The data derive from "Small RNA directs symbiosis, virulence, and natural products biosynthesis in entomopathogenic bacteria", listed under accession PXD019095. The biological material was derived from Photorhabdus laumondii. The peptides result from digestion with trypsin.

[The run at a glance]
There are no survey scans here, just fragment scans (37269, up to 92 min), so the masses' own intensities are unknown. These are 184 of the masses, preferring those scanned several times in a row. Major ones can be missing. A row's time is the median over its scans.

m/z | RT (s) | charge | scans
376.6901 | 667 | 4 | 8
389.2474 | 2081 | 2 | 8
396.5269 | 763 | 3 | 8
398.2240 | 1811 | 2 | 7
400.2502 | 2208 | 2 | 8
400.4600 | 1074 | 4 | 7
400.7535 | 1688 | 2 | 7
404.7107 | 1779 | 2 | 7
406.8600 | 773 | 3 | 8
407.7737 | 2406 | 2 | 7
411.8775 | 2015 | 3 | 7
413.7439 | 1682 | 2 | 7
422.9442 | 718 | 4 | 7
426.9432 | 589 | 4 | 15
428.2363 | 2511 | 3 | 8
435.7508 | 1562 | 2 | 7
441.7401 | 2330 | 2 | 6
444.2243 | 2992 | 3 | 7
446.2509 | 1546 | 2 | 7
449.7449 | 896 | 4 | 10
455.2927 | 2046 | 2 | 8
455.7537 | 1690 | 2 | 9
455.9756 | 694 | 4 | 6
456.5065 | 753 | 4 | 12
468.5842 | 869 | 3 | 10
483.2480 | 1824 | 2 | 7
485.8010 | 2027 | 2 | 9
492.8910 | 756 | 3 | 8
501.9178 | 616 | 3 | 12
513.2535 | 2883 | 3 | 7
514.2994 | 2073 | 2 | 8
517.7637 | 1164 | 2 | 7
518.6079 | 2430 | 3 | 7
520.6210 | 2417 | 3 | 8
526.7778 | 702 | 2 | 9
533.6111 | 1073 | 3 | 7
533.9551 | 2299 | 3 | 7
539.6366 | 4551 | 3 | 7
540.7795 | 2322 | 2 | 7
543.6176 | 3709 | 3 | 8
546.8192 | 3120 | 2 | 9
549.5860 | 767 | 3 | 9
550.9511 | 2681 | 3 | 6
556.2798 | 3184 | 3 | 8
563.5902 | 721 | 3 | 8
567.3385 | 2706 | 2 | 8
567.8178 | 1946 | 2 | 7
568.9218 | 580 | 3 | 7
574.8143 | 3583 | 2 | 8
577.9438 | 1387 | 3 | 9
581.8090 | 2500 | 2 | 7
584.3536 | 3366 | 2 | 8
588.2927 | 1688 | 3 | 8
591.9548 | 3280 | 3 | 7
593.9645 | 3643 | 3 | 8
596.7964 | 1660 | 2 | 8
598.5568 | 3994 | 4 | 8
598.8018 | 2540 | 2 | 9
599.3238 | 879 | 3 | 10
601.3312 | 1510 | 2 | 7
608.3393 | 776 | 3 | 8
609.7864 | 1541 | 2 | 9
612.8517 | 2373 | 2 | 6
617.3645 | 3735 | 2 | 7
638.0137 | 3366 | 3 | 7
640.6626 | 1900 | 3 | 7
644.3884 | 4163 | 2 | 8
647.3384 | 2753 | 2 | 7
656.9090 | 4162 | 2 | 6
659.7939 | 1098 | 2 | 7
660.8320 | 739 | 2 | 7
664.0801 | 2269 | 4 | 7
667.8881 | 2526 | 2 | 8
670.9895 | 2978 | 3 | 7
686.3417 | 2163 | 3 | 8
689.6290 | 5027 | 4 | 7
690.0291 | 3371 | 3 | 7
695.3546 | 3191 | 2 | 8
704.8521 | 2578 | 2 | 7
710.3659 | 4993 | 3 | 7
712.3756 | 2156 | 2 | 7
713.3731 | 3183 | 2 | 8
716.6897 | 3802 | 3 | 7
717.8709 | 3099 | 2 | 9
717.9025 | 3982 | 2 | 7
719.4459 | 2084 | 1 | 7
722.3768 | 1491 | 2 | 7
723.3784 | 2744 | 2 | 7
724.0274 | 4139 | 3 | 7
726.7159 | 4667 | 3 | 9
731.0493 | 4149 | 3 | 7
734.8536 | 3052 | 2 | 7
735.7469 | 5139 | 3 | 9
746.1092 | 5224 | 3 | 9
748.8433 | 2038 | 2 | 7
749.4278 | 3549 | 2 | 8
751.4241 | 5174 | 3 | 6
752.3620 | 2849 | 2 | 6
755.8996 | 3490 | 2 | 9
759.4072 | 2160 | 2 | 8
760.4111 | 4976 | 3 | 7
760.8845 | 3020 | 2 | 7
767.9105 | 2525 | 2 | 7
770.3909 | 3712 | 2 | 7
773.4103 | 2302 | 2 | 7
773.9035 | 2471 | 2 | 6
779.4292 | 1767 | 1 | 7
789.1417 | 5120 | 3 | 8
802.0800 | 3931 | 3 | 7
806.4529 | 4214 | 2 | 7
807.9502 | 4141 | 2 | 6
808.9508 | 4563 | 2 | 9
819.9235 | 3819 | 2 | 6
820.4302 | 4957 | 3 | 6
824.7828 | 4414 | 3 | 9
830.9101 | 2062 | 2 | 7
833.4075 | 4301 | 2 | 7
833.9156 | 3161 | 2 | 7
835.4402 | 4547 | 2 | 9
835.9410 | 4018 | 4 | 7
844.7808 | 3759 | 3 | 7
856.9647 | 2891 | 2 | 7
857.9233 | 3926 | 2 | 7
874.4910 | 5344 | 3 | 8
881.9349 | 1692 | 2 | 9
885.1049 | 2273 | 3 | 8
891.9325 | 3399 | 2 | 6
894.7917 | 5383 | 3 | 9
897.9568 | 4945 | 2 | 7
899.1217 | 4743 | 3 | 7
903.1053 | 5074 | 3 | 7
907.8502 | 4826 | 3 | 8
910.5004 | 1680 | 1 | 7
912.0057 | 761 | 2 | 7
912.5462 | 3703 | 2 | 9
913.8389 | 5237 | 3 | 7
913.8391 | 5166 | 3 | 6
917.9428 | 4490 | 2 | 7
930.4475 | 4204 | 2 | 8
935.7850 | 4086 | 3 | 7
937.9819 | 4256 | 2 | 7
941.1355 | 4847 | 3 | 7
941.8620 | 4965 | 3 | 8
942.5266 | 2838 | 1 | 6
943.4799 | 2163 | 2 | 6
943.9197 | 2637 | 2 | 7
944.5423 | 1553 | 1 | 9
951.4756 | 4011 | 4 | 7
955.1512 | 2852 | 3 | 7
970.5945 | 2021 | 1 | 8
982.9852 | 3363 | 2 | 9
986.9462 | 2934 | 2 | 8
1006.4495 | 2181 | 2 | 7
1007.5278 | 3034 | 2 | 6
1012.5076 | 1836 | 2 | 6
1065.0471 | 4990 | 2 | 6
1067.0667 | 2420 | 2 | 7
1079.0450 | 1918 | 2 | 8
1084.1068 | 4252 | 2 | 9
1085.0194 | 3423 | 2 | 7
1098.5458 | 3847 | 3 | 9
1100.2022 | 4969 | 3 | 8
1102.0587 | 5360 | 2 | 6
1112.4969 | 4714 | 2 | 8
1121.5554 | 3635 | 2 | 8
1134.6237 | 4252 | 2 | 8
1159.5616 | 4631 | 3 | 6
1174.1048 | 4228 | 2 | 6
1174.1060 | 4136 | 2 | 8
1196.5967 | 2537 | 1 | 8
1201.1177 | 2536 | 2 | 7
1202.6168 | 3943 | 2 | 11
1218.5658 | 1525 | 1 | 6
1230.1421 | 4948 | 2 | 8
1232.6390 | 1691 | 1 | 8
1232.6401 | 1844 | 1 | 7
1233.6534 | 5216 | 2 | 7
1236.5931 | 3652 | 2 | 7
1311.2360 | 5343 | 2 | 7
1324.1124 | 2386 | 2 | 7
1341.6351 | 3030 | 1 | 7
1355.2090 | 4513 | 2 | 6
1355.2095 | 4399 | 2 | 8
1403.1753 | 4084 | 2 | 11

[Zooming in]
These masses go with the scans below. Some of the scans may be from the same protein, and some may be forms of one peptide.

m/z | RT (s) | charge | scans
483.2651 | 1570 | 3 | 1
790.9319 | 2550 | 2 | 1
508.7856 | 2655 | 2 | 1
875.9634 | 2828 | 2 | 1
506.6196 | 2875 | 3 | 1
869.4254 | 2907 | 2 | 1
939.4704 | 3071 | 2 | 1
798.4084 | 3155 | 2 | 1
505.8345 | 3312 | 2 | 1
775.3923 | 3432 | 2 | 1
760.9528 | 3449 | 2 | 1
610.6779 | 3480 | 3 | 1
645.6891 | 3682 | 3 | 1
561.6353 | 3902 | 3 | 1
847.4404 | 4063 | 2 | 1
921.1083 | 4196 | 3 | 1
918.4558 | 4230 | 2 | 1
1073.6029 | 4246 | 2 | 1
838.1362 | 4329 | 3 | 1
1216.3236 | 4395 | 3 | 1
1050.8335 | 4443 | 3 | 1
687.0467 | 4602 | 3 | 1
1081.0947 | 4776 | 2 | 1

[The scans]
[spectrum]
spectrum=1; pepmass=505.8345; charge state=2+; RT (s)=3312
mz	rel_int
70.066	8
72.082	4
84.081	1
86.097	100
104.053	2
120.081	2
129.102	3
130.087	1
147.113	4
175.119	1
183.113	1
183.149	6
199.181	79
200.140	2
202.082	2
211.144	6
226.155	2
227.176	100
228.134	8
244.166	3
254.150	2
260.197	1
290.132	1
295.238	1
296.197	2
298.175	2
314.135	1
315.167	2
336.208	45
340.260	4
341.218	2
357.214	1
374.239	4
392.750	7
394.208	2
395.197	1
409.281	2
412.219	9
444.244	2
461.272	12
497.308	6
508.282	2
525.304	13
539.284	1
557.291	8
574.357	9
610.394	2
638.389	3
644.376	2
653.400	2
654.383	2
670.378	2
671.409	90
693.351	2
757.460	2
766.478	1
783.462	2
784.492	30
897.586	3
Explained peaks: 86.097 (immonium L/I), 227.176 (b2), 671.409 (y6), 199.181 (a2), 336.208 (y6²⁺), 784.492 (y7), 525.304 (int(PLSNI)), 461.272 (y4), 412.219 (int(PLSN)), 574.357 (y5), 70.066 (immonium P), 228.134 (int(NI)), 392.750 (y7²⁺), 183.149 (int(LP-CO)), 211.144 (int(LP)), 340.260 (b3), 374.239 (y3), 147.113 (y1), 129.102 (y1-H2O), 897.586 (y8), 653.400 (y6-H2O), 654.383 (y6-NH3), 298.175 (int(PLS)), 202.082 (int(SN)), 315.167 (int(LSN)), 444.244 (y4-NH3), 200.140 (int(NI-CO)), 84.081 (immonium K-NH3), 357.214 (y3-NH3), 260.197 (y2), 766.478 (y7-H2O), 130.087 (y1-NH3)
Match: LLLPLSNIK
ID confidence: 99%
From: Alpha-2-macroglobulin (GPY51_03110, A0A6L9JFV4)

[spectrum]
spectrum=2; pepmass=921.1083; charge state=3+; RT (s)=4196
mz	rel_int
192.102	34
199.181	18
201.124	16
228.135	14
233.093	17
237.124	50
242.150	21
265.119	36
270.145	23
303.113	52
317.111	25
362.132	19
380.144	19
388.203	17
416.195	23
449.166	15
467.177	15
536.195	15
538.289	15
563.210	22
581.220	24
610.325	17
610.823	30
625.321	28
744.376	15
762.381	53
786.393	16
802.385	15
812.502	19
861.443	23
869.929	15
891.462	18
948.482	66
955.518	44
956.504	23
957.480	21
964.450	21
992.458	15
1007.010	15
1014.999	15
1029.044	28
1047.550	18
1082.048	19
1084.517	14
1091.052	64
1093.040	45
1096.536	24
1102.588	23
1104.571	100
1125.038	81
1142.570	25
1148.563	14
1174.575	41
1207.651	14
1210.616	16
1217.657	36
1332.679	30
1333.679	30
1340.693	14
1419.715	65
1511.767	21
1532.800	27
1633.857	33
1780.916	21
Explained peaks: 1104.571 (y10), 948.482 (y8), 1419.715 (y13), 1091.052 (y20²⁺), 762.381 (y6), 237.124 (a2), 1217.657 (y11), 265.119 (b2), 1633.857 (y15), 1333.679 (y12+i), 1332.679 (y12), 625.321 (y5), 1532.800 (y14), 317.111 (int(DSN)), 581.220 (b5), 270.145 (int(PAT)), 861.443 (y7), 563.210 (b5-H2O), 1780.916 (y16), 362.132 (b3-H2O), 380.144 (b3), 1082.048 (y20-H2O²⁺), 1047.550 (y9), 233.093 (int(TM)), 201.124 (int(LS)), 467.177 (b4), 538.289 (y4), 449.166 (b4-H2O), 744.376 (y6-H2O), 1007.010 (y18²⁺)
Match: YTDSNPATMFTLSDIGVSVHSYLDK
ID confidence: 99%
From: Alpha-2-macroglobulin (GPY51_03110, A0A6L9JFV4)

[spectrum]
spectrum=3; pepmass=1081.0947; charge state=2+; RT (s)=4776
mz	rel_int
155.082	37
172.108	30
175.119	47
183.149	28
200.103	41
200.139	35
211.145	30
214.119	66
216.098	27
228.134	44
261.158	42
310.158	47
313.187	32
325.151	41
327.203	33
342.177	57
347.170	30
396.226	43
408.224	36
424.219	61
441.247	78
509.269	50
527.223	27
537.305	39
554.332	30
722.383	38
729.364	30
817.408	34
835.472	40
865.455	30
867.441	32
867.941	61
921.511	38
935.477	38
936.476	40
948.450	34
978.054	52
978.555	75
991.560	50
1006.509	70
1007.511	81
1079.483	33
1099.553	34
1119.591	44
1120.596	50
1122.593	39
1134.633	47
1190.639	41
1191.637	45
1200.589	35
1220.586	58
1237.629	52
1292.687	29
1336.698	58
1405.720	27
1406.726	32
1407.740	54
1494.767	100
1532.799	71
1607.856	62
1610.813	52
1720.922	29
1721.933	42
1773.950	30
Explained peaks: 1494.767 (y14), 441.247 (b4), 1607.856 (y15), 424.219 (b4-NH3), 1220.586 (y11-NH3), 1336.698 (y12), 342.177 (b3), 1407.740 (y13), 1237.629 (y11), 509.269 (y4), 991.560 (y9), 228.134 (b2), 1721.933 (y16+i), 325.151 (b3-NH3), 835.472 (y7), 537.305 (b5-NH3), 1122.593 (y10), 722.383 (y6), 408.224 (y3), 200.139 (a2), 327.203 (int(NVL)), 313.187 (int(VNV)), 554.332 (b5), 1720.922 (y16)
Match: QVNVLLSAVDMGVLNVTNFK
ID confidence: 98%
From: Alpha-2-macroglobulin (GPY51_03110, A0A6L9JFV4)

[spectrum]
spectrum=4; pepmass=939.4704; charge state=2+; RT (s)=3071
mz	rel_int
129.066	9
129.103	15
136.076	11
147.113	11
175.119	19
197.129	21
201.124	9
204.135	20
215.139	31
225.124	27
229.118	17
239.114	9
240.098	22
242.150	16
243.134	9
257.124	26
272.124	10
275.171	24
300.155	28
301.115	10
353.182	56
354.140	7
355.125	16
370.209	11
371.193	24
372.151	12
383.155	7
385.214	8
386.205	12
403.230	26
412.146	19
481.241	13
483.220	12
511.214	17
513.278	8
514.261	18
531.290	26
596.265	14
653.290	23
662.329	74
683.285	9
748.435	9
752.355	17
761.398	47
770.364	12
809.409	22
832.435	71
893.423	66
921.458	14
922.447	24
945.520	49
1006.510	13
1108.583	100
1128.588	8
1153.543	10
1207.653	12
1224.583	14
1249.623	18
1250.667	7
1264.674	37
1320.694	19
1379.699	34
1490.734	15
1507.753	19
Explained peaks: 1108.583 (y10), 662.329 (y6), 832.435 (y8), 353.182 (b3-H2O), 945.520 (y9), 761.398 (y7), 1264.674 (y12), 1379.699 (y13), 215.139 (a2), 225.124 (b2-H2O), 531.290 (y5), 403.230 (y4), 257.124 (int(QQ)), 275.171 (y3), 371.193 (b3), 653.290 (b6-H2O), 809.409 (y15-H2O²⁺), 204.135 (y2), 1507.753 (y14), 514.261 (y5-NH3), 752.355 (b7-H2O), 242.150 (int(LQ)), 129.103 (y1-H2O), 1490.734 (y14-NH3), 596.265 (b5-H2O), 481.241 (b4-H2O), 1207.653 (y11), 372.151 (int(QQD)), 386.205 (y4-NH3), 770.364 (b7), 147.113 (y1), 370.209 (int(LQQ)), 136.076 (immonium Y), 272.124 (int(DGV)), 301.115 (int(QDG)), 129.066 (int(AG)), 243.134 (b2), 385.214 (y4-H2O)
Match: ELQQDGVYLAVMQQAGK
ID confidence: 90%
From: Alpha-2-macroglobulin (GPY51_03110, A0A6L9JFV4)

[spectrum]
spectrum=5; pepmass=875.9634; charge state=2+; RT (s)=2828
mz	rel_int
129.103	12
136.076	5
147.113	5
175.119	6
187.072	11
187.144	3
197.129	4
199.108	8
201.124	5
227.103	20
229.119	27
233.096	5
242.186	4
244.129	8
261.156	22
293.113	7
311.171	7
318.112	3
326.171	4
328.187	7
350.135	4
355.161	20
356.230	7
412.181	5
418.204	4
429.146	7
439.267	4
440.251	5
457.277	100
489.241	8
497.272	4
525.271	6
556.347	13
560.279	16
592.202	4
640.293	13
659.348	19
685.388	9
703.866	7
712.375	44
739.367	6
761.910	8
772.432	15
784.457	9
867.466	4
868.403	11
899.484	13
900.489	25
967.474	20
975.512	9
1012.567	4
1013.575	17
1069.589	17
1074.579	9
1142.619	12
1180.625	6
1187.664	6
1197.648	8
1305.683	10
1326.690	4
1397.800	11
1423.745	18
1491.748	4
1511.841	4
Explained peaks: 457.277 (y4), 712.375 (y13²⁺), 229.119 (b2), 261.156 (y2), 967.474 (b9), 355.161 (int(PEQ)), 227.103 (int(PE)), 1423.745 (y13), 1069.589 (y10), 899.484 (y8), 640.293 (int(PEQGLD)), 556.347 (y5), 129.103 (y1-H2O), 685.388 (y6), 784.457 (y7), 199.108 (int(PE-CO)), 761.910 (y14²⁺), 1197.648 (y11), 244.129 (y2-NH3), 328.187 (b3), 703.866 (y13-NH3²⁺), 311.171 (int(PVN)), 739.367 (b7), 525.271 (int(PEQGL)), 1180.625 (y11-NH3), 201.124 (a2), 440.251 (y4-NH3), 147.113 (y1), 412.181 (int(PEQG)), 1326.690 (y12), 197.129 (int(VP)), 439.267 (y4-H2O), 326.171 (int(VPE)), 1012.567 (y9)
Match: IDVPEQGLDVEVPVNK
ID confidence: 99%
From: Alpha-2-macroglobulin (GPY51_03110, A0A6L9JFV4)
Probable co-eluting peptide: EMGEYELQIVAAQDR/2 at m/z 876.42, with 175.119 (y1), 318.112 (b3), 418.204 (y3), 489.241 (y4), 560.279 (y5), 659.348 (y6), 772.432 (y7), 900.489 (y8), 1013.575 (y9), 1142.619 (y10), 1305.683 (y11), 1491.748 (y13)

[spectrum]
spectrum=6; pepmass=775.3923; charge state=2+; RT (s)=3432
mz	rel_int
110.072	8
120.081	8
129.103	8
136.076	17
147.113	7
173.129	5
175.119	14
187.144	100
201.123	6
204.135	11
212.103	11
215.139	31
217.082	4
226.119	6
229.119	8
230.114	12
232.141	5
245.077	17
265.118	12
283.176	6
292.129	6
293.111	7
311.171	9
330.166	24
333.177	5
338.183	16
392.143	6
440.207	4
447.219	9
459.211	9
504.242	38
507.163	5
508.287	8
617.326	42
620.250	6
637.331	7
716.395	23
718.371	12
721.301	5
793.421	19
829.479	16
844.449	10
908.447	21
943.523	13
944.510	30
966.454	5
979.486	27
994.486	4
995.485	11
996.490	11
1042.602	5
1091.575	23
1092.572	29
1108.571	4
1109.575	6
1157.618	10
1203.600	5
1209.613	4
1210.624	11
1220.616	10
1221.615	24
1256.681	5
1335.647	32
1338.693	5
Explained peaks: 187.144 (a2), 617.326 (y6), 504.242 (y5), 1335.647 (y12), 215.139 (b2), 944.510 (y9), 1092.572 (y10+i), 330.166 (b3), 1091.575 (y10), 716.395 (y7), 245.077 (int(DE)), 829.479 (y8), 204.135 (y2), 1220.616 (y11), 459.211 (b4), 447.219 (y4), 129.103 (y1-H2O), 120.081 (immonium F), 229.119 (int(LD)), 147.113 (y1), 201.123 (int(LD-CO)), 392.143 (int(DEF)), 721.301 (b6), 333.177 (y3), 1203.600 (y11-NH3), 217.082 (int(DE-CO))
Match: TLDEFDLVLGNEGK
ID confidence: 99%
From: Alpha-2-macroglobulin (GPY51_03110, A0A6L9JFV4)

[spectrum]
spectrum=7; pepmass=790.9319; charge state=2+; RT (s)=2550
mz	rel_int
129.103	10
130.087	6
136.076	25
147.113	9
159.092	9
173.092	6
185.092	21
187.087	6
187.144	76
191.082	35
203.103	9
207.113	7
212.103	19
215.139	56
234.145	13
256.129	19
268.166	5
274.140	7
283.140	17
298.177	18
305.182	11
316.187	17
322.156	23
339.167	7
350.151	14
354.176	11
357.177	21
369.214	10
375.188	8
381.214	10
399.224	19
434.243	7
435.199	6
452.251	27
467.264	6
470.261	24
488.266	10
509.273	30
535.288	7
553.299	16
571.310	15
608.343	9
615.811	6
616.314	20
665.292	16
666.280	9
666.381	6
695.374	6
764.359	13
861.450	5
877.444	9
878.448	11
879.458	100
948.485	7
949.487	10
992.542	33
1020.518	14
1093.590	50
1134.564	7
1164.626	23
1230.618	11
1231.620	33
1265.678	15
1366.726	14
Explained peaks: 879.458 (y9), 187.144 (a2), 215.139 (b2), 1093.590 (y11), 992.542 (y10), 509.273 (y5), 452.251 (y4), 470.261 (b5-H2O), 1164.626 (y12), 185.092 (int(SP)), 256.129 (int(TTA-H2O)), 399.224 (b4-H2O), 298.177 (b3-H2O), 316.187 (b3), 571.310 (b6-H2O), 1265.678 (y13), 1366.726 (y14), 234.145 (y2), 305.182 (y3), 129.103 (y1-H2O), 203.103 (int(TT)), 608.343 (y6), 147.113 (y1), 375.188 (int(TTAT)), 434.243 (y4-H2O), 274.140 (int(TTA)), 695.374 (y7), 130.087 (y1-NH3), 173.092 (int(TA)), 861.450 (y9-H2O)
Match: TLTTATISPSVGFASK
ID confidence: 99%
From: Alpha-2-macroglobulin (GPY51_03110, A0A6L9JFV4)
Probable co-eluting peptide: YWPNAALVTEC(cam)QK/2 at m/z 790.38, with 350.151 (b2), 435.199 (y3), 665.292 (y5), 764.359 (y6), 877.444 (y7), 948.485 (y8), 1230.618 (y11)

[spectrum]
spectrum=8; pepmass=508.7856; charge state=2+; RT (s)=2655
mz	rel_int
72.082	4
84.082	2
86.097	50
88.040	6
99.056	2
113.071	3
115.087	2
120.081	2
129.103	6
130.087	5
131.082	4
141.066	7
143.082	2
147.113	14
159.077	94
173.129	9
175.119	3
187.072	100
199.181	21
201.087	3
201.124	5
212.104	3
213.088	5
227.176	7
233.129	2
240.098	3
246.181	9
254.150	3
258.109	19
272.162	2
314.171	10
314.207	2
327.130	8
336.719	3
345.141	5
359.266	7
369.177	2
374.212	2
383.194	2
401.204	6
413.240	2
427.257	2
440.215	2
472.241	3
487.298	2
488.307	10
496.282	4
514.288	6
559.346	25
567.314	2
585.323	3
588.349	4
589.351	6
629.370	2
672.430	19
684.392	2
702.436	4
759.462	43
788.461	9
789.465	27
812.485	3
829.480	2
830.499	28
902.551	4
Explained peaks: 187.072 (b2), 159.077 (a2), 86.097 (immonium L/I), 759.462 (y7), 830.499 (y8), 559.346 (y5), 672.430 (y6), 258.109 (b3), 147.113 (y1), 314.171 (int(LAE)), 488.307 (y4), 173.129 (int(SL-CO)), 246.181 (y2), 327.130 (b4-H2O), 359.266 (y3), 401.204 (int(SLAE)), 88.040 (a1), 129.103 (y1-H2O), 345.141 (b4), 130.087 (y1-NH3), 201.124 (int(SL)), 72.082 (immonium V), 201.087 (int(AE)), 240.098 (b3-H2O), 254.150 (int(ASL-H2O)), 336.719 (y6²⁺), 812.485 (y8-H2O), 272.162 (int(ASL)), 115.087 (int(AA-CO)), 143.082 (int(AA)), 84.082 (immonium K-NH3), 427.257 (int(LAEL)), 440.215 (b5-H2O), 413.240 (int(AELV))
Match: DAASLAELVK
ID confidence: 99%
From: Alpha-2-macroglobulin (GPY51_03110, A0A6L9JFV4)
Probable co-eluting peptide: LLSLTLQAR/2 at m/z 507.82, with 175.119 (y1), 227.176 (b2), 314.207 (b3), 374.212 (y3), 487.298 (y4), 588.349 (y5), 788.461 (y7)

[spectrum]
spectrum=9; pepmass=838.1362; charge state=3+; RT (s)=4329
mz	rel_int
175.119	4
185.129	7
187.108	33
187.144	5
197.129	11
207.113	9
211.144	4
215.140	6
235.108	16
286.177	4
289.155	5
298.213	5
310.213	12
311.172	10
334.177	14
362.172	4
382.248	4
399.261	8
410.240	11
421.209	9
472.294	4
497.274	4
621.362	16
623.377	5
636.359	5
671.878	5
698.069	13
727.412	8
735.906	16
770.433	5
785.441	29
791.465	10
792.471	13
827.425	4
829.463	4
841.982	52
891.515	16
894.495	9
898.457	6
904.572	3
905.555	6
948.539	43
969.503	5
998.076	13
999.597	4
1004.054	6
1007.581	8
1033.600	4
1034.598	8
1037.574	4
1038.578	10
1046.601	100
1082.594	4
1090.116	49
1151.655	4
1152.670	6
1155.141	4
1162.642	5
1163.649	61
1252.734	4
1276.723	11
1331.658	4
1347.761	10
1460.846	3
Explained peaks: 1046.601 (y20²⁺), 1163.649 (y22²⁺), 841.982 (y16²⁺), 1090.116 (y21²⁺), 948.539 (y18²⁺), 187.108 (b2), 785.441 (y15²⁺), 891.515 (y17²⁺), 735.906 (y14²⁺), 235.108 (int(FS)), 334.177 (b3), 998.076 (y19²⁺), 197.129 (int(PV)), 410.240 (int(PVNV)), 311.172 (int(PVN)), 207.113 (int(FS-CO)), 421.209 (b4), 671.878 (y13²⁺), 636.359 (y12²⁺), 829.463 (y8), 472.294 (y4), 175.119 (y1), 1155.141 (y22-NH3²⁺)
Match: SVFSPVNVIVQASLLESGGRPVTR
ID confidence: 99%
From: Alpha-2-macroglobulin (GPY51_03110, A0A6L9JFV4)

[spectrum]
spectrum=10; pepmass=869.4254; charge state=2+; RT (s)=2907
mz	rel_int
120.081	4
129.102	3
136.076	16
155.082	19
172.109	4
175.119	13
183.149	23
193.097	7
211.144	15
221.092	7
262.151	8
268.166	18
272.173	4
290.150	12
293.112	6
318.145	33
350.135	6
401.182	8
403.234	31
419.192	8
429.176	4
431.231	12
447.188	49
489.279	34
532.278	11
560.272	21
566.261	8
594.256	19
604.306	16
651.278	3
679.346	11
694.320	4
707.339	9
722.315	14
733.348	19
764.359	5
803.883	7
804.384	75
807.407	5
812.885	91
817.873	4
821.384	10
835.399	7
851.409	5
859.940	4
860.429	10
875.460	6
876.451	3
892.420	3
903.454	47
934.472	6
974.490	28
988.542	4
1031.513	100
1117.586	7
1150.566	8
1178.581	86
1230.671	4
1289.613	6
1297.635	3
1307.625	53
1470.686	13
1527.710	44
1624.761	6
Explained peaks: 1031.513 (y10), 812.885 (y15²⁺), 1178.581 (y11), 804.384 (y7), 1307.625 (y12), 447.188 (int(PGYE)), 903.454 (y8), 1527.710 (y14), 489.279 (y4), 318.145 (int(PGY)), 403.234 (a4), 974.490 (y9), 183.149 (a2), 560.272 (b5), 594.256 (int(PGYEF)), 155.082 (int(PG)), 733.348 (y6), 268.166 (b3), 604.306 (y5), 136.076 (immonium Y), 211.144 (b2), 1470.686 (y13), 175.119 (y1), 431.231 (b4), 679.346 (a6), 532.278 (a5), 860.429 (prec-H2O²⁺), 707.339 (b6), 262.151 (y2), 803.883 (y15-H2O²⁺), 221.092 (int(GY)), 193.097 (int(GY-CO)), 835.399 (b8), 934.472 (b9), 350.135 (int(GYE)), 293.112 (int(YE)), 1289.613 (y12-H2O), 1624.761 (y15), 807.407 (a8), 764.359 (b7), 120.081 (immonium F), 651.278 (int(PGYEFG))
Match: LPGYEFGAVAEDNLSR
ID confidence: 99%
From: Alpha-2-macroglobulin (GPY51_03110, A0A6L9JFV4)

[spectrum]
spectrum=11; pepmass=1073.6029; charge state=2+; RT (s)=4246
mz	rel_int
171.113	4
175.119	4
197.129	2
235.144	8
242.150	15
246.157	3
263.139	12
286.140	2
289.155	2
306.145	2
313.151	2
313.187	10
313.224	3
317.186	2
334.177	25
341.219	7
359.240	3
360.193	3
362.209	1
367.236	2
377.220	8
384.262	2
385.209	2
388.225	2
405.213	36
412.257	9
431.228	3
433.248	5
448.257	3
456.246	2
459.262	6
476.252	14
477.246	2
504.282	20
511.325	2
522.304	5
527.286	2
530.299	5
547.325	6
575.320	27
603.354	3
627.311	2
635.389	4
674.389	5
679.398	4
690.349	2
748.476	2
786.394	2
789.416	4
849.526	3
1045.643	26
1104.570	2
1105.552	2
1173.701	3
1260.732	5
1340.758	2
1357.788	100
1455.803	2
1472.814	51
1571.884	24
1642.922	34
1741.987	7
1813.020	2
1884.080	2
Explained peaks: 1357.788 (y12), 1472.814 (y13), 405.213 (b4), 1642.922 (y15), 575.320 (b6), 1045.643 (y9), 334.177 (b3), 1571.884 (y14), 504.282 (b5), 242.150 (int(VAA)), 263.139 (b2), 313.187 (int(AAVA)), 235.144 (a2), 377.220 (a4), 341.219 (int(VAAV)), 1741.987 (y16), 547.325 (a6), 522.304 (y4), 1260.732 (y11), 674.389 (b7), 789.416 (b8), 171.113 (int(VA)), 175.119 (y1), 679.398 (y12²⁺), 635.389 (y5), 1173.701 (y10), 849.526 (y7), 359.240 (y3), 246.157 (y2), 197.129 (int(PV)), 286.140 (int(AVD)), 385.209 (int(VAVD)), 1340.758 (y12-NH3), 313.151 (int(PSQ)), 748.476 (y6), 1813.020 (y17)
Match: YVAAVAVDPSQPVTLLYLAR
ID confidence: 99%
From: Alpha-2-macroglobulin (GPY51_03110, A0A6L9JFV4)

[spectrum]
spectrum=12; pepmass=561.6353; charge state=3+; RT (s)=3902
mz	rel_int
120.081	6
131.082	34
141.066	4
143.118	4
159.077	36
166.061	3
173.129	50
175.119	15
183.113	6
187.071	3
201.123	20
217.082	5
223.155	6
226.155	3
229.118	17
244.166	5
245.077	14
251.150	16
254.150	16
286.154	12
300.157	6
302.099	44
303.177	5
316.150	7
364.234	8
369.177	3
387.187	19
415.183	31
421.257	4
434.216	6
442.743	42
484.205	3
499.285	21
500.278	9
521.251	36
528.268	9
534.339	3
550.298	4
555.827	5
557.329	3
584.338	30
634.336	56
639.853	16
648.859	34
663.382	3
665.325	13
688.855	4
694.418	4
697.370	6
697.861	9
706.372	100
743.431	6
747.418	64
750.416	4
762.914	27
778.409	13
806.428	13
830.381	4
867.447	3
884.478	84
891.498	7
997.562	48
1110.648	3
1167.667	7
Explained peaks: 706.372 (y12²⁺), 884.478 (y7), 747.418 (y6), 634.336 (y5), 173.129 (int(SI-CO)), 997.562 (y8), 302.099 (int(DEG)), 442.743 (y7²⁺), 159.077 (b2), 521.251 (y4), 131.082 (a2), 648.859 (y11²⁺), 415.183 (int(IDEG)), 584.338 (y10²⁺), 762.914 (y13²⁺), 499.285 (y8²⁺), 201.123 (int(SI)), 387.187 (b4), 229.118 (int(ID)), 254.150 (b3-H2O), 639.853 (y11-H2O²⁺), 251.150 (int(IH)), 175.119 (y1), 245.077 (int(DE)), 806.428 (y14²⁺), 286.154 (y2-NH3), 697.861 (y12-NH3²⁺), 364.234 (int(IIH)), 316.150 (int(SID)), 1167.667 (y10), 434.216 (y3), 300.157 (int(EGI)), 223.155 (int(IH-CO)), 183.113 (int(SI-H2O)), 697.370 (y12-H2O²⁺), 244.166 (a3), 555.827 (y9²⁺), 303.177 (y2), 217.082 (int(DE-CO)), 141.066 (b2-H2O), 421.257 (int(GIIH)), 187.071 (int(EG)), 867.447 (y7-NH3), 369.177 (b4-H2O), 1110.648 (y9)
Match: ASIDEGIIHLLSMQR
ID confidence: 99%
From: Alpha-2-macroglobulin (GPY51_03110, A0A6L9JFV4)

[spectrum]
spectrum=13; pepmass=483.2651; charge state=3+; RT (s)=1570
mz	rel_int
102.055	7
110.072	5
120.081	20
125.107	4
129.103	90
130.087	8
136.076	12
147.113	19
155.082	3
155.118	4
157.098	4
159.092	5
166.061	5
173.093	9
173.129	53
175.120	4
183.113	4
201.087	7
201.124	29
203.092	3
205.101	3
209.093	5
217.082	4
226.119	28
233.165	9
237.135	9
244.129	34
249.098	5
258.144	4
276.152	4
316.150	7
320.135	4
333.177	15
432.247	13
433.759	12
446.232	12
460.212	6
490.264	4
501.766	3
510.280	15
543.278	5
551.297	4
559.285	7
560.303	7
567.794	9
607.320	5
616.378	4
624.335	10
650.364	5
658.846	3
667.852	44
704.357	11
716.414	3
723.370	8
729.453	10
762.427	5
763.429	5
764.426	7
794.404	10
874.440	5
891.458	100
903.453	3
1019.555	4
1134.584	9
Explained peaks: 891.458 (y8), 129.103 (y1-H2O), 173.129 (a2), 667.852 (y12²⁺), 244.129 (int(DK)), 201.124 (b2), 147.113 (y1), 510.280 (y9²⁺), 333.177 (y3), 432.247 (y4), 446.232 (y8²⁺), 136.076 (immonium Y), 794.404 (y7), 624.335 (y11²⁺), 1134.584 (y10), 567.794 (y10²⁺), 130.087 (y1-NH3), 723.370 (y6), 102.055 (immonium E), 559.285 (y10-NH3²⁺), 316.150 (y3-NH3), 560.303 (y5), 460.212 (int(PAYQ)), 543.278 (y5-NH3), 258.144 (y2-H2O), 276.152 (y2), 183.113 (b2-H2O), 1019.555 (y9), 157.098 (int(VG)), 501.766 (y9-NH3²⁺), 658.846 (y12-H2O²⁺)
Match: LSLDKPAYQVGEK
ID confidence: 99%
From: Alpha-2-macroglobulin (GPY51_03110, A0A6L9JFV4)

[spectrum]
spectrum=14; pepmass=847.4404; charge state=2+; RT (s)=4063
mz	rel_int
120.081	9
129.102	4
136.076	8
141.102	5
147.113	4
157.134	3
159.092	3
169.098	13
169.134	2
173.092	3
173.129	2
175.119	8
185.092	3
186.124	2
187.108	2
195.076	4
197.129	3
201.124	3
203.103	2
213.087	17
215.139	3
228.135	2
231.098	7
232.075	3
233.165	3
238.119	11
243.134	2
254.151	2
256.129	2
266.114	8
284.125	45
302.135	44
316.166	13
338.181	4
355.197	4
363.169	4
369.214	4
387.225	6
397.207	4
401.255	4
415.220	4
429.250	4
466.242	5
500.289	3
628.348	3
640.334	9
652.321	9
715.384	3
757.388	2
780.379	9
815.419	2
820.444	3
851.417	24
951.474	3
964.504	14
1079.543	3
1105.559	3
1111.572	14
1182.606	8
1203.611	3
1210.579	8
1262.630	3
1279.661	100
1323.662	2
Explained peaks: 1279.661 (y10), 284.125 (b3-H2O), 302.135 (b3), 851.417 (y6), 213.087 (b2-H2O), 1111.572 (y8), 964.504 (y7), 316.166 (int(PAF)), 169.098 (int(PA)), 780.379 (y5), 640.334 (y10²⁺), 652.321 (y4), 120.081 (immonium F), 175.119 (y1), 136.076 (immonium Y), 1182.606 (y9), 231.098 (b2), 387.225 (a4), 141.102 (int(PA-CO)), 466.242 (y3), 429.250 (int(LPAF)), 415.220 (b4), 397.207 (b4-H2O), 338.181 (y2), 173.092 (int(TA)), 628.348 (int(PAFIAQ)), 1262.630 (y10-NH3), 500.289 (int(PAFIA)), 159.092 (immonium W), 203.103 (a2)
Match: ETALPAFIAQWQYR
ID confidence: 99%
From: Alpha-2-macroglobulin (GPY51_03110, A0A6L9JFV4)

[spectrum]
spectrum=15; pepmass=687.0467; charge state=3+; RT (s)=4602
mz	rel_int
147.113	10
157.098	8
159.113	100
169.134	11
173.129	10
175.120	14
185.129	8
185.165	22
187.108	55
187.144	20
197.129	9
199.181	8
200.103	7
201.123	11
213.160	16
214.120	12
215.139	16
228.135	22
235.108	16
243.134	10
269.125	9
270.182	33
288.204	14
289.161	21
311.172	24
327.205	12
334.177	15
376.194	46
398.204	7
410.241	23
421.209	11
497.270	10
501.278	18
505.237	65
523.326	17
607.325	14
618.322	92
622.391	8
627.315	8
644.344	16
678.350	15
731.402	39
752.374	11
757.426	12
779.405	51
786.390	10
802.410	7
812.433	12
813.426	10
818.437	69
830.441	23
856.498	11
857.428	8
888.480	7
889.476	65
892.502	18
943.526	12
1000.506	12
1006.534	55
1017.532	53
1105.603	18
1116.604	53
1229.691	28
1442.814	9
Relative to scan 9, this peptide measures about 453.27 Da lighter. The peaks in common include scan 9's b2, b3, b4 and y1. Moved by the same mass: scan 9's y8 to 376.194 (y4 here).
Explained peaks: 159.113 (a2), 618.322 (y6), 818.437 (y8), 889.476 (y9), 505.237 (y5), 187.108 (b2), 1017.532 (y10), 1116.604 (y11), 376.194 (y4), 731.402 (y7), 1229.691 (y12), 311.172 (int(PVN)), 410.241 (int(PVNV)), 830.441 (b8), 185.165 (int(VI-CO)), 228.135 (int(VQ)), 289.161 (y3), 523.326 (int(PVNVI)), 213.160 (int(VI)), 215.139 (int(LE-CO)), 235.108 (int(FS)), 334.177 (b3), 175.120 (y1), 327.205 (int(NVI)), 943.526 (b9), 1000.506 (y10-NH3), 214.120 (int(VN)), 812.433 (b8-H2O), 169.134 (int(PV-CO)), 201.123 (int(SL)), 421.209 (b4), 243.134 (int(LE)), 173.129 (int(SL-CO)), 813.426 (b8-H2O+i), 197.129 (int(PV)), 622.391 (int(PVNVIV)), 398.204 (int(SPVN)), 200.103 (int(QA))
Match: SVFSPVNVIVQASLLESGGR
ID confidence: 99%
From: Alpha-2-macroglobulin (GPY51_03110, A0A6L9JFV4)

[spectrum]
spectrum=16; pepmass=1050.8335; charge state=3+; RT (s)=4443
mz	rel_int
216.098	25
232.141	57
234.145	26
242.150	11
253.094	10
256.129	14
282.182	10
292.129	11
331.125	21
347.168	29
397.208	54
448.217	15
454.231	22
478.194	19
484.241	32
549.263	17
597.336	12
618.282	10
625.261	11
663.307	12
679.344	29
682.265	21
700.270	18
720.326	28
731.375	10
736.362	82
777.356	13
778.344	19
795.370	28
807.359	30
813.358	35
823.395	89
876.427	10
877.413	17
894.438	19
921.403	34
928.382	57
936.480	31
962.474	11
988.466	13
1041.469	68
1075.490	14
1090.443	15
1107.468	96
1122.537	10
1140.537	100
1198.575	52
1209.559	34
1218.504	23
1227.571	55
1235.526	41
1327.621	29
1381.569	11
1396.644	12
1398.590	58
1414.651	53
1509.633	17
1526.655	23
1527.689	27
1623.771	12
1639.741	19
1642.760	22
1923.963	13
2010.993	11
Explained peaks: 1140.537 (b10), 823.395 (y8), 736.362 (y7), 1041.469 (b9), 928.382 (b8), 1227.571 (b11), 397.208 (y3), 1414.651 (y13), 1198.575 (y11), 813.358 (b7), 1209.559 (b11-H2O), 936.480 (y9), 1327.621 (y12), 679.344 (y6), 234.145 (y2), 1642.760 (y15), 454.231 (y4), 682.265 (b6-H2O), 700.270 (b6), 256.129 (int(SPA)), 1623.771 (b15), 1396.644 (y13-H2O), 962.474 (y18²⁺), 282.182 (int(PAL)), 1122.537 (b10-H2O), 253.094 (b2)
Match: DHQTSMIDLVSPALDLSEFDISGPQGYSK
ID confidence: 99%
From: Alpha-2-macroglobulin (GPY51_03110, A0A6L9JFV4)

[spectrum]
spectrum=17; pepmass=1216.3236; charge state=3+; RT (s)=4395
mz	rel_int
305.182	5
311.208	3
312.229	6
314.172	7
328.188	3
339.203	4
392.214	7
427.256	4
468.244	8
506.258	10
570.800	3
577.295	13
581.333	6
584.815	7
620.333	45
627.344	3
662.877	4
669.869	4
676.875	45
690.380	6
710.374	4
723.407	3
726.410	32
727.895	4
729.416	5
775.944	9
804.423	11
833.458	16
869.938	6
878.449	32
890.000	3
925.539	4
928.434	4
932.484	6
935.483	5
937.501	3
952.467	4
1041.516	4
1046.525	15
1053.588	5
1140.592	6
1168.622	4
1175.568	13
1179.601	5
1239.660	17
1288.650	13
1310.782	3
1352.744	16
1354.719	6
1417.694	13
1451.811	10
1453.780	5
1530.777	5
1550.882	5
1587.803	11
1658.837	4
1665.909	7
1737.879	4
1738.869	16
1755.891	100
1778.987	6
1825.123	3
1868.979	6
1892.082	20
Explained peaks: 1755.891 (y17), 620.333 (b12²⁺), 676.875 (b13²⁺), 878.449 (y17²⁺), 726.410 (b14²⁺), 1892.082 (b18), 1239.660 (b12), 1352.744 (b13), 1738.869 (y17-NH3), 833.458 (b16²⁺), 1046.525 (y10), 1175.568 (y11), 577.295 (y6), 1288.650 (y12), 1417.694 (y13), 1587.803 (y15), 804.423 (y8), 1451.811 (b14), 506.258 (y5), 775.944 (b15²⁺), 468.244 (int(PAGLE)), 584.815 (b11²⁺), 314.172 (int(VVD)), 392.214 (y4), 1665.909 (b16), 869.938 (y17-NH3²⁺), 581.333 (int(PAGLEL)), 932.484 (y9), 312.229 (b3), 1868.979 (y18), 1778.987 (b17), 690.380 (y7), 1530.777 (y14), 729.416 (b7), 1053.588 (b10), 305.182 (y3), 1550.882 (b15), 1658.837 (y16), 1737.879 (y17-H2O), 1168.622 (b11), 427.256 (int(LVVD)), 339.203 (int(LPAG)), 925.539 (b9), 890.000 (b17²⁺), 328.188 (int(VDL))
Match: LVVSSDKPVQDALVVDLLPAGLELENQNLANSSAK
ID confidence: 99%
From: Alpha-2-macroglobulin (GPY51_03110, A0A6L9JFV4)

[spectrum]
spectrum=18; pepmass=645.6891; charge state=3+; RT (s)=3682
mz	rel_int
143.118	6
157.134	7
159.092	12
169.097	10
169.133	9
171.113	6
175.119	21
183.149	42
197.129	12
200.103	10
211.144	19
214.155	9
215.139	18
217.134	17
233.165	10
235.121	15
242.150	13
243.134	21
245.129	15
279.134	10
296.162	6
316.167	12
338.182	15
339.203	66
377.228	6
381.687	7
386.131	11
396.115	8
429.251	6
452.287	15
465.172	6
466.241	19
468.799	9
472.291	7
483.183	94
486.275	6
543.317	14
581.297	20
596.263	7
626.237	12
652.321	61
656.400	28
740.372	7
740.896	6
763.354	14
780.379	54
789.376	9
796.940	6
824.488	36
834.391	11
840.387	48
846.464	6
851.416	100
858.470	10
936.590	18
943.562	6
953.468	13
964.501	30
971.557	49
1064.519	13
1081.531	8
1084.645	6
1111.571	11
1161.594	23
Compared with scan 14, the neutral mass is about 241.18 Da heavier. Recurring here: scan 14's y1, y2, y3, y4, y5, y6, y7 and y8. Moved by the same mass: that scan's b3 to 543.317 (b5 here), b4 to 656.400 (b6 here).
Explained peaks: 851.416 (y6), 652.321 (y4), 780.379 (y5), 971.557 (b9), 183.149 (int(LP-CO)), 824.488 (b8), 964.501 (y7), 656.400 (b6), 175.119 (y1), 211.144 (int(LP)), 466.241 (y3), 338.182 (y2), 763.354 (y5-NH3), 543.317 (b5), 159.092 (immonium W), 316.167 (int(PAF)), 1111.571 (y8), 834.391 (y6-NH3), 200.103 (int(AQ)), 169.097 (int(PA)), 429.251 (int(LPAF)), 1084.645 (b10), 943.562 (a9), 377.228 (b7²⁺)
Match: IKETALPAFIAQWQYR
ID confidence: 99%
From: Alpha-2-macroglobulin (GPY51_03110, A0A6L9JFV4)

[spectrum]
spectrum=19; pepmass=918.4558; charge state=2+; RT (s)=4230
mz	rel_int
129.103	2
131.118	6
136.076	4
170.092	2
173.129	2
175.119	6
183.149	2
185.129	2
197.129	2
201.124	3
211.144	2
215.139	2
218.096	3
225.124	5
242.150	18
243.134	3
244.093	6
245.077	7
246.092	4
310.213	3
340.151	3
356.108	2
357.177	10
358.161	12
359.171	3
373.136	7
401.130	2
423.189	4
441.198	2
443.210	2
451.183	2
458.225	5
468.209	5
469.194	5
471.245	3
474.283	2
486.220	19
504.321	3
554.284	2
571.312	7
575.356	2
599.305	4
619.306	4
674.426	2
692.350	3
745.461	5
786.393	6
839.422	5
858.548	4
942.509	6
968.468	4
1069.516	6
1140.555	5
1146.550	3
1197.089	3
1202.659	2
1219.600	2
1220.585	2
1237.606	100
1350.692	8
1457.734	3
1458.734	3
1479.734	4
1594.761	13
Explained peaks: nothing assigned
Match: unassigned

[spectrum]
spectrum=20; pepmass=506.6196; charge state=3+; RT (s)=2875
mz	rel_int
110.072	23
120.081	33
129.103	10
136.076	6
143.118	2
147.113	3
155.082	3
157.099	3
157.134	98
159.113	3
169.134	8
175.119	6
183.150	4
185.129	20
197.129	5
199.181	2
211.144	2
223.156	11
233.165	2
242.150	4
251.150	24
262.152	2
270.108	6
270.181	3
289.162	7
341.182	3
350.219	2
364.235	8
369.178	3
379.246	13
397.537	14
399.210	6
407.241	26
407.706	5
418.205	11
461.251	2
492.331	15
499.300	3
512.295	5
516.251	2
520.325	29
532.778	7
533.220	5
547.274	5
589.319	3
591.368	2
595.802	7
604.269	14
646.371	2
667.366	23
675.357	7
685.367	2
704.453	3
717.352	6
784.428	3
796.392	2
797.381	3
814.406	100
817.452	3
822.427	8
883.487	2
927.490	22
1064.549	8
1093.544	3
Explained peaks: 814.406 (y7), 157.134 (a2), 407.241 (int(GVLH)), 251.150 (int(LH)), 110.072 (immonium H), 667.366 (y12²⁺), 927.490 (y8), 185.129 (b2), 604.269 (y5), 418.205 (y3), 223.156 (int(LH-CO)), 129.103 (int(GV-CO)), 364.235 (int(LHL)), 1064.549 (y9), 289.162 (y2), 532.778 (y9²⁺), 175.119 (y1), 717.352 (y6), 407.706 (y7²⁺), 183.150 (int(LP-CO)), 242.150 (b3), 589.319 (y10²⁺), 157.099 (int(GV)), 797.381 (y7-NH3), 270.181 (int(IGV)), 796.392 (y7-H2O), 211.144 (int(LP)), 350.219 (int(VLH))
Match: AIGVLHLPLADENR
ID confidence: 99%
From: Alpha-2-macroglobulin (GPY51_03110, A0A6L9JFV4)

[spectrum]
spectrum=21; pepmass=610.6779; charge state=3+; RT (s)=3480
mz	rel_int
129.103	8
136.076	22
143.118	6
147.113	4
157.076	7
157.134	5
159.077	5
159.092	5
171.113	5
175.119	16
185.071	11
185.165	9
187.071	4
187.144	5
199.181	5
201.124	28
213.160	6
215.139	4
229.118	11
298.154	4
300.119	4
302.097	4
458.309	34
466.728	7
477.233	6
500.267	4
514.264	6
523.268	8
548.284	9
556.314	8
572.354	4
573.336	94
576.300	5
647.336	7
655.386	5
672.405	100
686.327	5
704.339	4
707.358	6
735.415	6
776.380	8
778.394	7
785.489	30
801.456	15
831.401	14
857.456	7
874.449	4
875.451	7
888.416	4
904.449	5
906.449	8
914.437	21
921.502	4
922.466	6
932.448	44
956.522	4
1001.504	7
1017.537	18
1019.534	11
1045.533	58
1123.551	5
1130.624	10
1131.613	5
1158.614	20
Explained peaks: 672.405 (y6), 573.336 (y5), 1045.533 (b9), 932.448 (b8), 458.309 (y4), 785.489 (y7), 201.124 (a2), 136.076 (immonium Y), 914.437 (b8-H2O), 1158.614 (b10), 1017.537 (a9), 175.119 (y1), 801.456 (y14²⁺), 831.401 (b7), 229.118 (b2), 1130.624 (a10), 185.165 (int(IV-CO)), 548.284 (b4), 556.314 (y5-NH3), 523.268 (b9²⁺), 466.728 (b8²⁺), 143.118 (int(GL-CO)), 514.264 (b9-H2O²⁺), 213.160 (int(IV)), 1131.613 (a10+i), 187.144 (int(TL-CO)), 904.449 (a8), 171.113 (int(GL)), 159.077 (int(GE-CO)), 215.139 (int(TL)), 187.071 (int(GE))
Match: DLYRPGETLIVN(deam)GLLR
ID confidence: 98%
From: Alpha-2-macroglobulin (GPY51_03110, A0A6L9JFV4)

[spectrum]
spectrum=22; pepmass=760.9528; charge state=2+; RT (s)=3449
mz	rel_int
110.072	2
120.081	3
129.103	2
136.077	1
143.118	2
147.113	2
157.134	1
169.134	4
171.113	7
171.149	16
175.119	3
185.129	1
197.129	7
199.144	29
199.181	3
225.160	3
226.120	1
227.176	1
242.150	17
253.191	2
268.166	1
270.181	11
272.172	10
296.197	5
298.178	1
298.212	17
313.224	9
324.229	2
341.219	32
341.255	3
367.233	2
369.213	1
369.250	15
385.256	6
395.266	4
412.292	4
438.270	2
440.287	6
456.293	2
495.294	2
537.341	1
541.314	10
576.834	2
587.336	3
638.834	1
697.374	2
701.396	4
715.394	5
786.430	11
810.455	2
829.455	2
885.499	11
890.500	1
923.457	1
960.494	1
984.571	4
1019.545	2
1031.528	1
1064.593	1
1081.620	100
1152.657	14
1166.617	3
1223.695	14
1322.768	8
Explained peaks: 1081.620 (y10), 341.219 (int(VVAA)), 199.144 (b2), 242.150 (int(VAA)), 298.212 (b3), 171.149 (a2), 369.250 (b4), 1223.695 (y12), 1152.657 (y11), 885.499 (y8), 270.181 (int(VVA)), 786.430 (y7), 272.172 (y2), 541.314 (y10²⁺), 1322.768 (y13), 197.129 (int(PV)), 171.113 (int(VA)), 440.287 (b5), 385.256 (y3), 296.197 (int(PVV)), 715.394 (y6), 412.292 (a5), 984.571 (y9), 169.134 (int(PV-CO)), 175.119 (y1), 587.336 (y5), 341.255 (a4), 143.118 (int(VA-CO)), 367.233 (int(APVV)), 456.293 (y4), 576.834 (y11²⁺), 495.294 (int(PVVAQ)), 157.134 (int(AL-CO)), 268.166 (int(APV)), 537.341 (b6), 185.129 (int(AL)), 1064.593 (y10-NH3)
Match: VVVAAPVVAQMALPR
ID confidence: 99%
From: Alpha-2-macroglobulin (GPY51_03110, A0A6L9JFV4)
Probable co-eluting peptide: GDHWISLNAEQAMQGGADILR/3 at m/z 761.37, with 701.396 (y7), 829.455 (y8), 960.494 (y9), 1031.528 (y10)

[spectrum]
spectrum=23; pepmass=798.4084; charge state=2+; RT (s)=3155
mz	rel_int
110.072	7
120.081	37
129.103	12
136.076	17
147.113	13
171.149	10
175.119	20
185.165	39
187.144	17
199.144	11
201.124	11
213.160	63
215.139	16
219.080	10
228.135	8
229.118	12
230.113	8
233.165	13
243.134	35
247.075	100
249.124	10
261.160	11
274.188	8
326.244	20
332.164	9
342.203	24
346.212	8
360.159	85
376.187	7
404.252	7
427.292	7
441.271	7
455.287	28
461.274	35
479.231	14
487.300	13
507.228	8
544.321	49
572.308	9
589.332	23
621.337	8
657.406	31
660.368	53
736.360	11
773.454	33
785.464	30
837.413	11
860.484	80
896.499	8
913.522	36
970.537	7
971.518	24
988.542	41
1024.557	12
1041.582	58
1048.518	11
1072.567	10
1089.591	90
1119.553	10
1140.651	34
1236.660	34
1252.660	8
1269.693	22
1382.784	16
Explained peaks: 247.075 (b2), 1089.591 (y11), 360.159 (b3), 860.484 (y9), 660.368 (y7), 988.542 (y10), 120.081 (immonium F), 461.274 (y5), 1236.660 (y12), 773.454 (y8), 971.518 (y10-NH3), 589.332 (y6), 479.231 (a4), 233.165 (int(LF-CO)), 147.113 (y1), 129.103 (y1-H2O), 229.118 (int(DL)), 261.160 (int(LF)), 201.124 (int(SL)), 1072.567 (y11-NH3), 249.124 (int(FT)), 219.080 (a2), 572.308 (y6-NH3), 332.164 (a3), 507.228 (b4), 230.113 (int(TQ)), 970.537 (y10-H2O), 404.252 (y4), 376.187 (int(DLF))
Match: MDLFTQSLAQGGSLK
ID confidence: 99%
From: Alpha-2-macroglobulin (GPY51_03110, A0A6L9JFV4)
Probable co-eluting peptide: LVLEVQQQLGGGVVR/2 at m/z 797.97, with 175.119 (y1), 213.160 (b2), 274.188 (y2), 326.244 (b3), 455.287 (b4), 487.300 (y5), 544.321 (y6), 657.406 (y7), 785.464 (y8), 913.522 (y9), 1041.582 (y10), 1140.651 (y11), 1269.693 (y12), 1382.784 (y13)

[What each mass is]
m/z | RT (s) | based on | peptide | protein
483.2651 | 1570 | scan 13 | LSLDKPAYQVGEK | Alpha-2-macroglobulin (A0A6L9JFV4)
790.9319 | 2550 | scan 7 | TLTTATISPSVGFASK | Alpha-2-macroglobulin (A0A6L9JFV4)
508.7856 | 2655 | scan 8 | DAASLAELVK | Alpha-2-macroglobulin (A0A6L9JFV4)
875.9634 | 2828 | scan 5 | IDVPEQGLDVEVPVNK | Alpha-2-macroglobulin (A0A6L9JFV4)
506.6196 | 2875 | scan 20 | AIGVLHLPLADENR | Alpha-2-macroglobulin (A0A6L9JFV4)
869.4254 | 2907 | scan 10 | LPGYEFGAVAEDNLSR | Alpha-2-macroglobulin (A0A6L9JFV4)
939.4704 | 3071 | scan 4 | ELQQDGVYLAVMQQAGK | Alpha-2-macroglobulin (A0A6L9JFV4)
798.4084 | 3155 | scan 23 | MDLFTQSLAQGGSLK | Alpha-2-macroglobulin (A0A6L9JFV4)
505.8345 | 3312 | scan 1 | LLLPLSNIK | Alpha-2-macroglobulin (A0A6L9JFV4)
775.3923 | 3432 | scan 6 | TLDEFDLVLGNEGK | Alpha-2-macroglobulin (A0A6L9JFV4)
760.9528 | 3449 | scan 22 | VVVAAPVVAQMALPR | Alpha-2-macroglobulin (A0A6L9JFV4)
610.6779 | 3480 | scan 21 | DLYRPGETLIVN(deam)GLLR | Alpha-2-macroglobulin (A0A6L9JFV4)
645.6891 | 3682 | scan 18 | IKETALPAFIAQWQYR | Alpha-2-macroglobulin (A0A6L9JFV4)
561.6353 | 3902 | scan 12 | ASIDEGIIHLLSMQR | Alpha-2-macroglobulin (A0A6L9JFV4)
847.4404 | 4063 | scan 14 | ETALPAFIAQWQYR | Alpha-2-macroglobulin (A0A6L9JFV4)
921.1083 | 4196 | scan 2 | YTDSNPATMFTLSDIGVSVHSYLDK | Alpha-2-macroglobulin (A0A6L9JFV4)
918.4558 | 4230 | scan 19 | unknown | -
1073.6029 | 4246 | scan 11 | YVAAVAVDPSQPVTLLYLAR | Alpha-2-macroglobulin (A0A6L9JFV4)
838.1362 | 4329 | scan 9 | SVFSPVNVIVQASLLESGGRPVTR | Alpha-2-macroglobulin (A0A6L9JFV4)
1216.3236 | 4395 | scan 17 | LVVSSDKPVQDALVVDLLPAGLELENQNLANSSAK | Alpha-2-macroglobulin (A0A6L9JFV4)
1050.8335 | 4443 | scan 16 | DHQTSMIDLVSPALDLSEFDISGPQGYSK | Alpha-2-macroglobulin (A0A6L9JFV4)
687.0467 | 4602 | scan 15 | SVFSPVNVIVQASLLESGGR | Alpha-2-macroglobulin (A0A6L9JFV4)
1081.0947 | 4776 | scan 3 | QVNVLLSAVDMGVLNVTNFK | Alpha-2-macroglobulin (A0A6L9JFV4)

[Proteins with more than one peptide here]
- Scans 1, 2, 3, 4, 5, 6, 7, 8, 9, 10, 11, 12, 13, 14, 15, 16, 17, 18, 20, 21, 22 and 23: 22 peptides of Alpha-2-macroglobulin (GPY51_03110, A0A6L9JFV4). These scans cover residues 69-78, 176-191, 220-235, 270-335, 376-404, 413-428, 557-586, 598-621, 780-792, 821-836, 864-877, 912-931, 1038-1052, 1244-1258, 1557-1591 and 1621-1640 of its 1676 residues.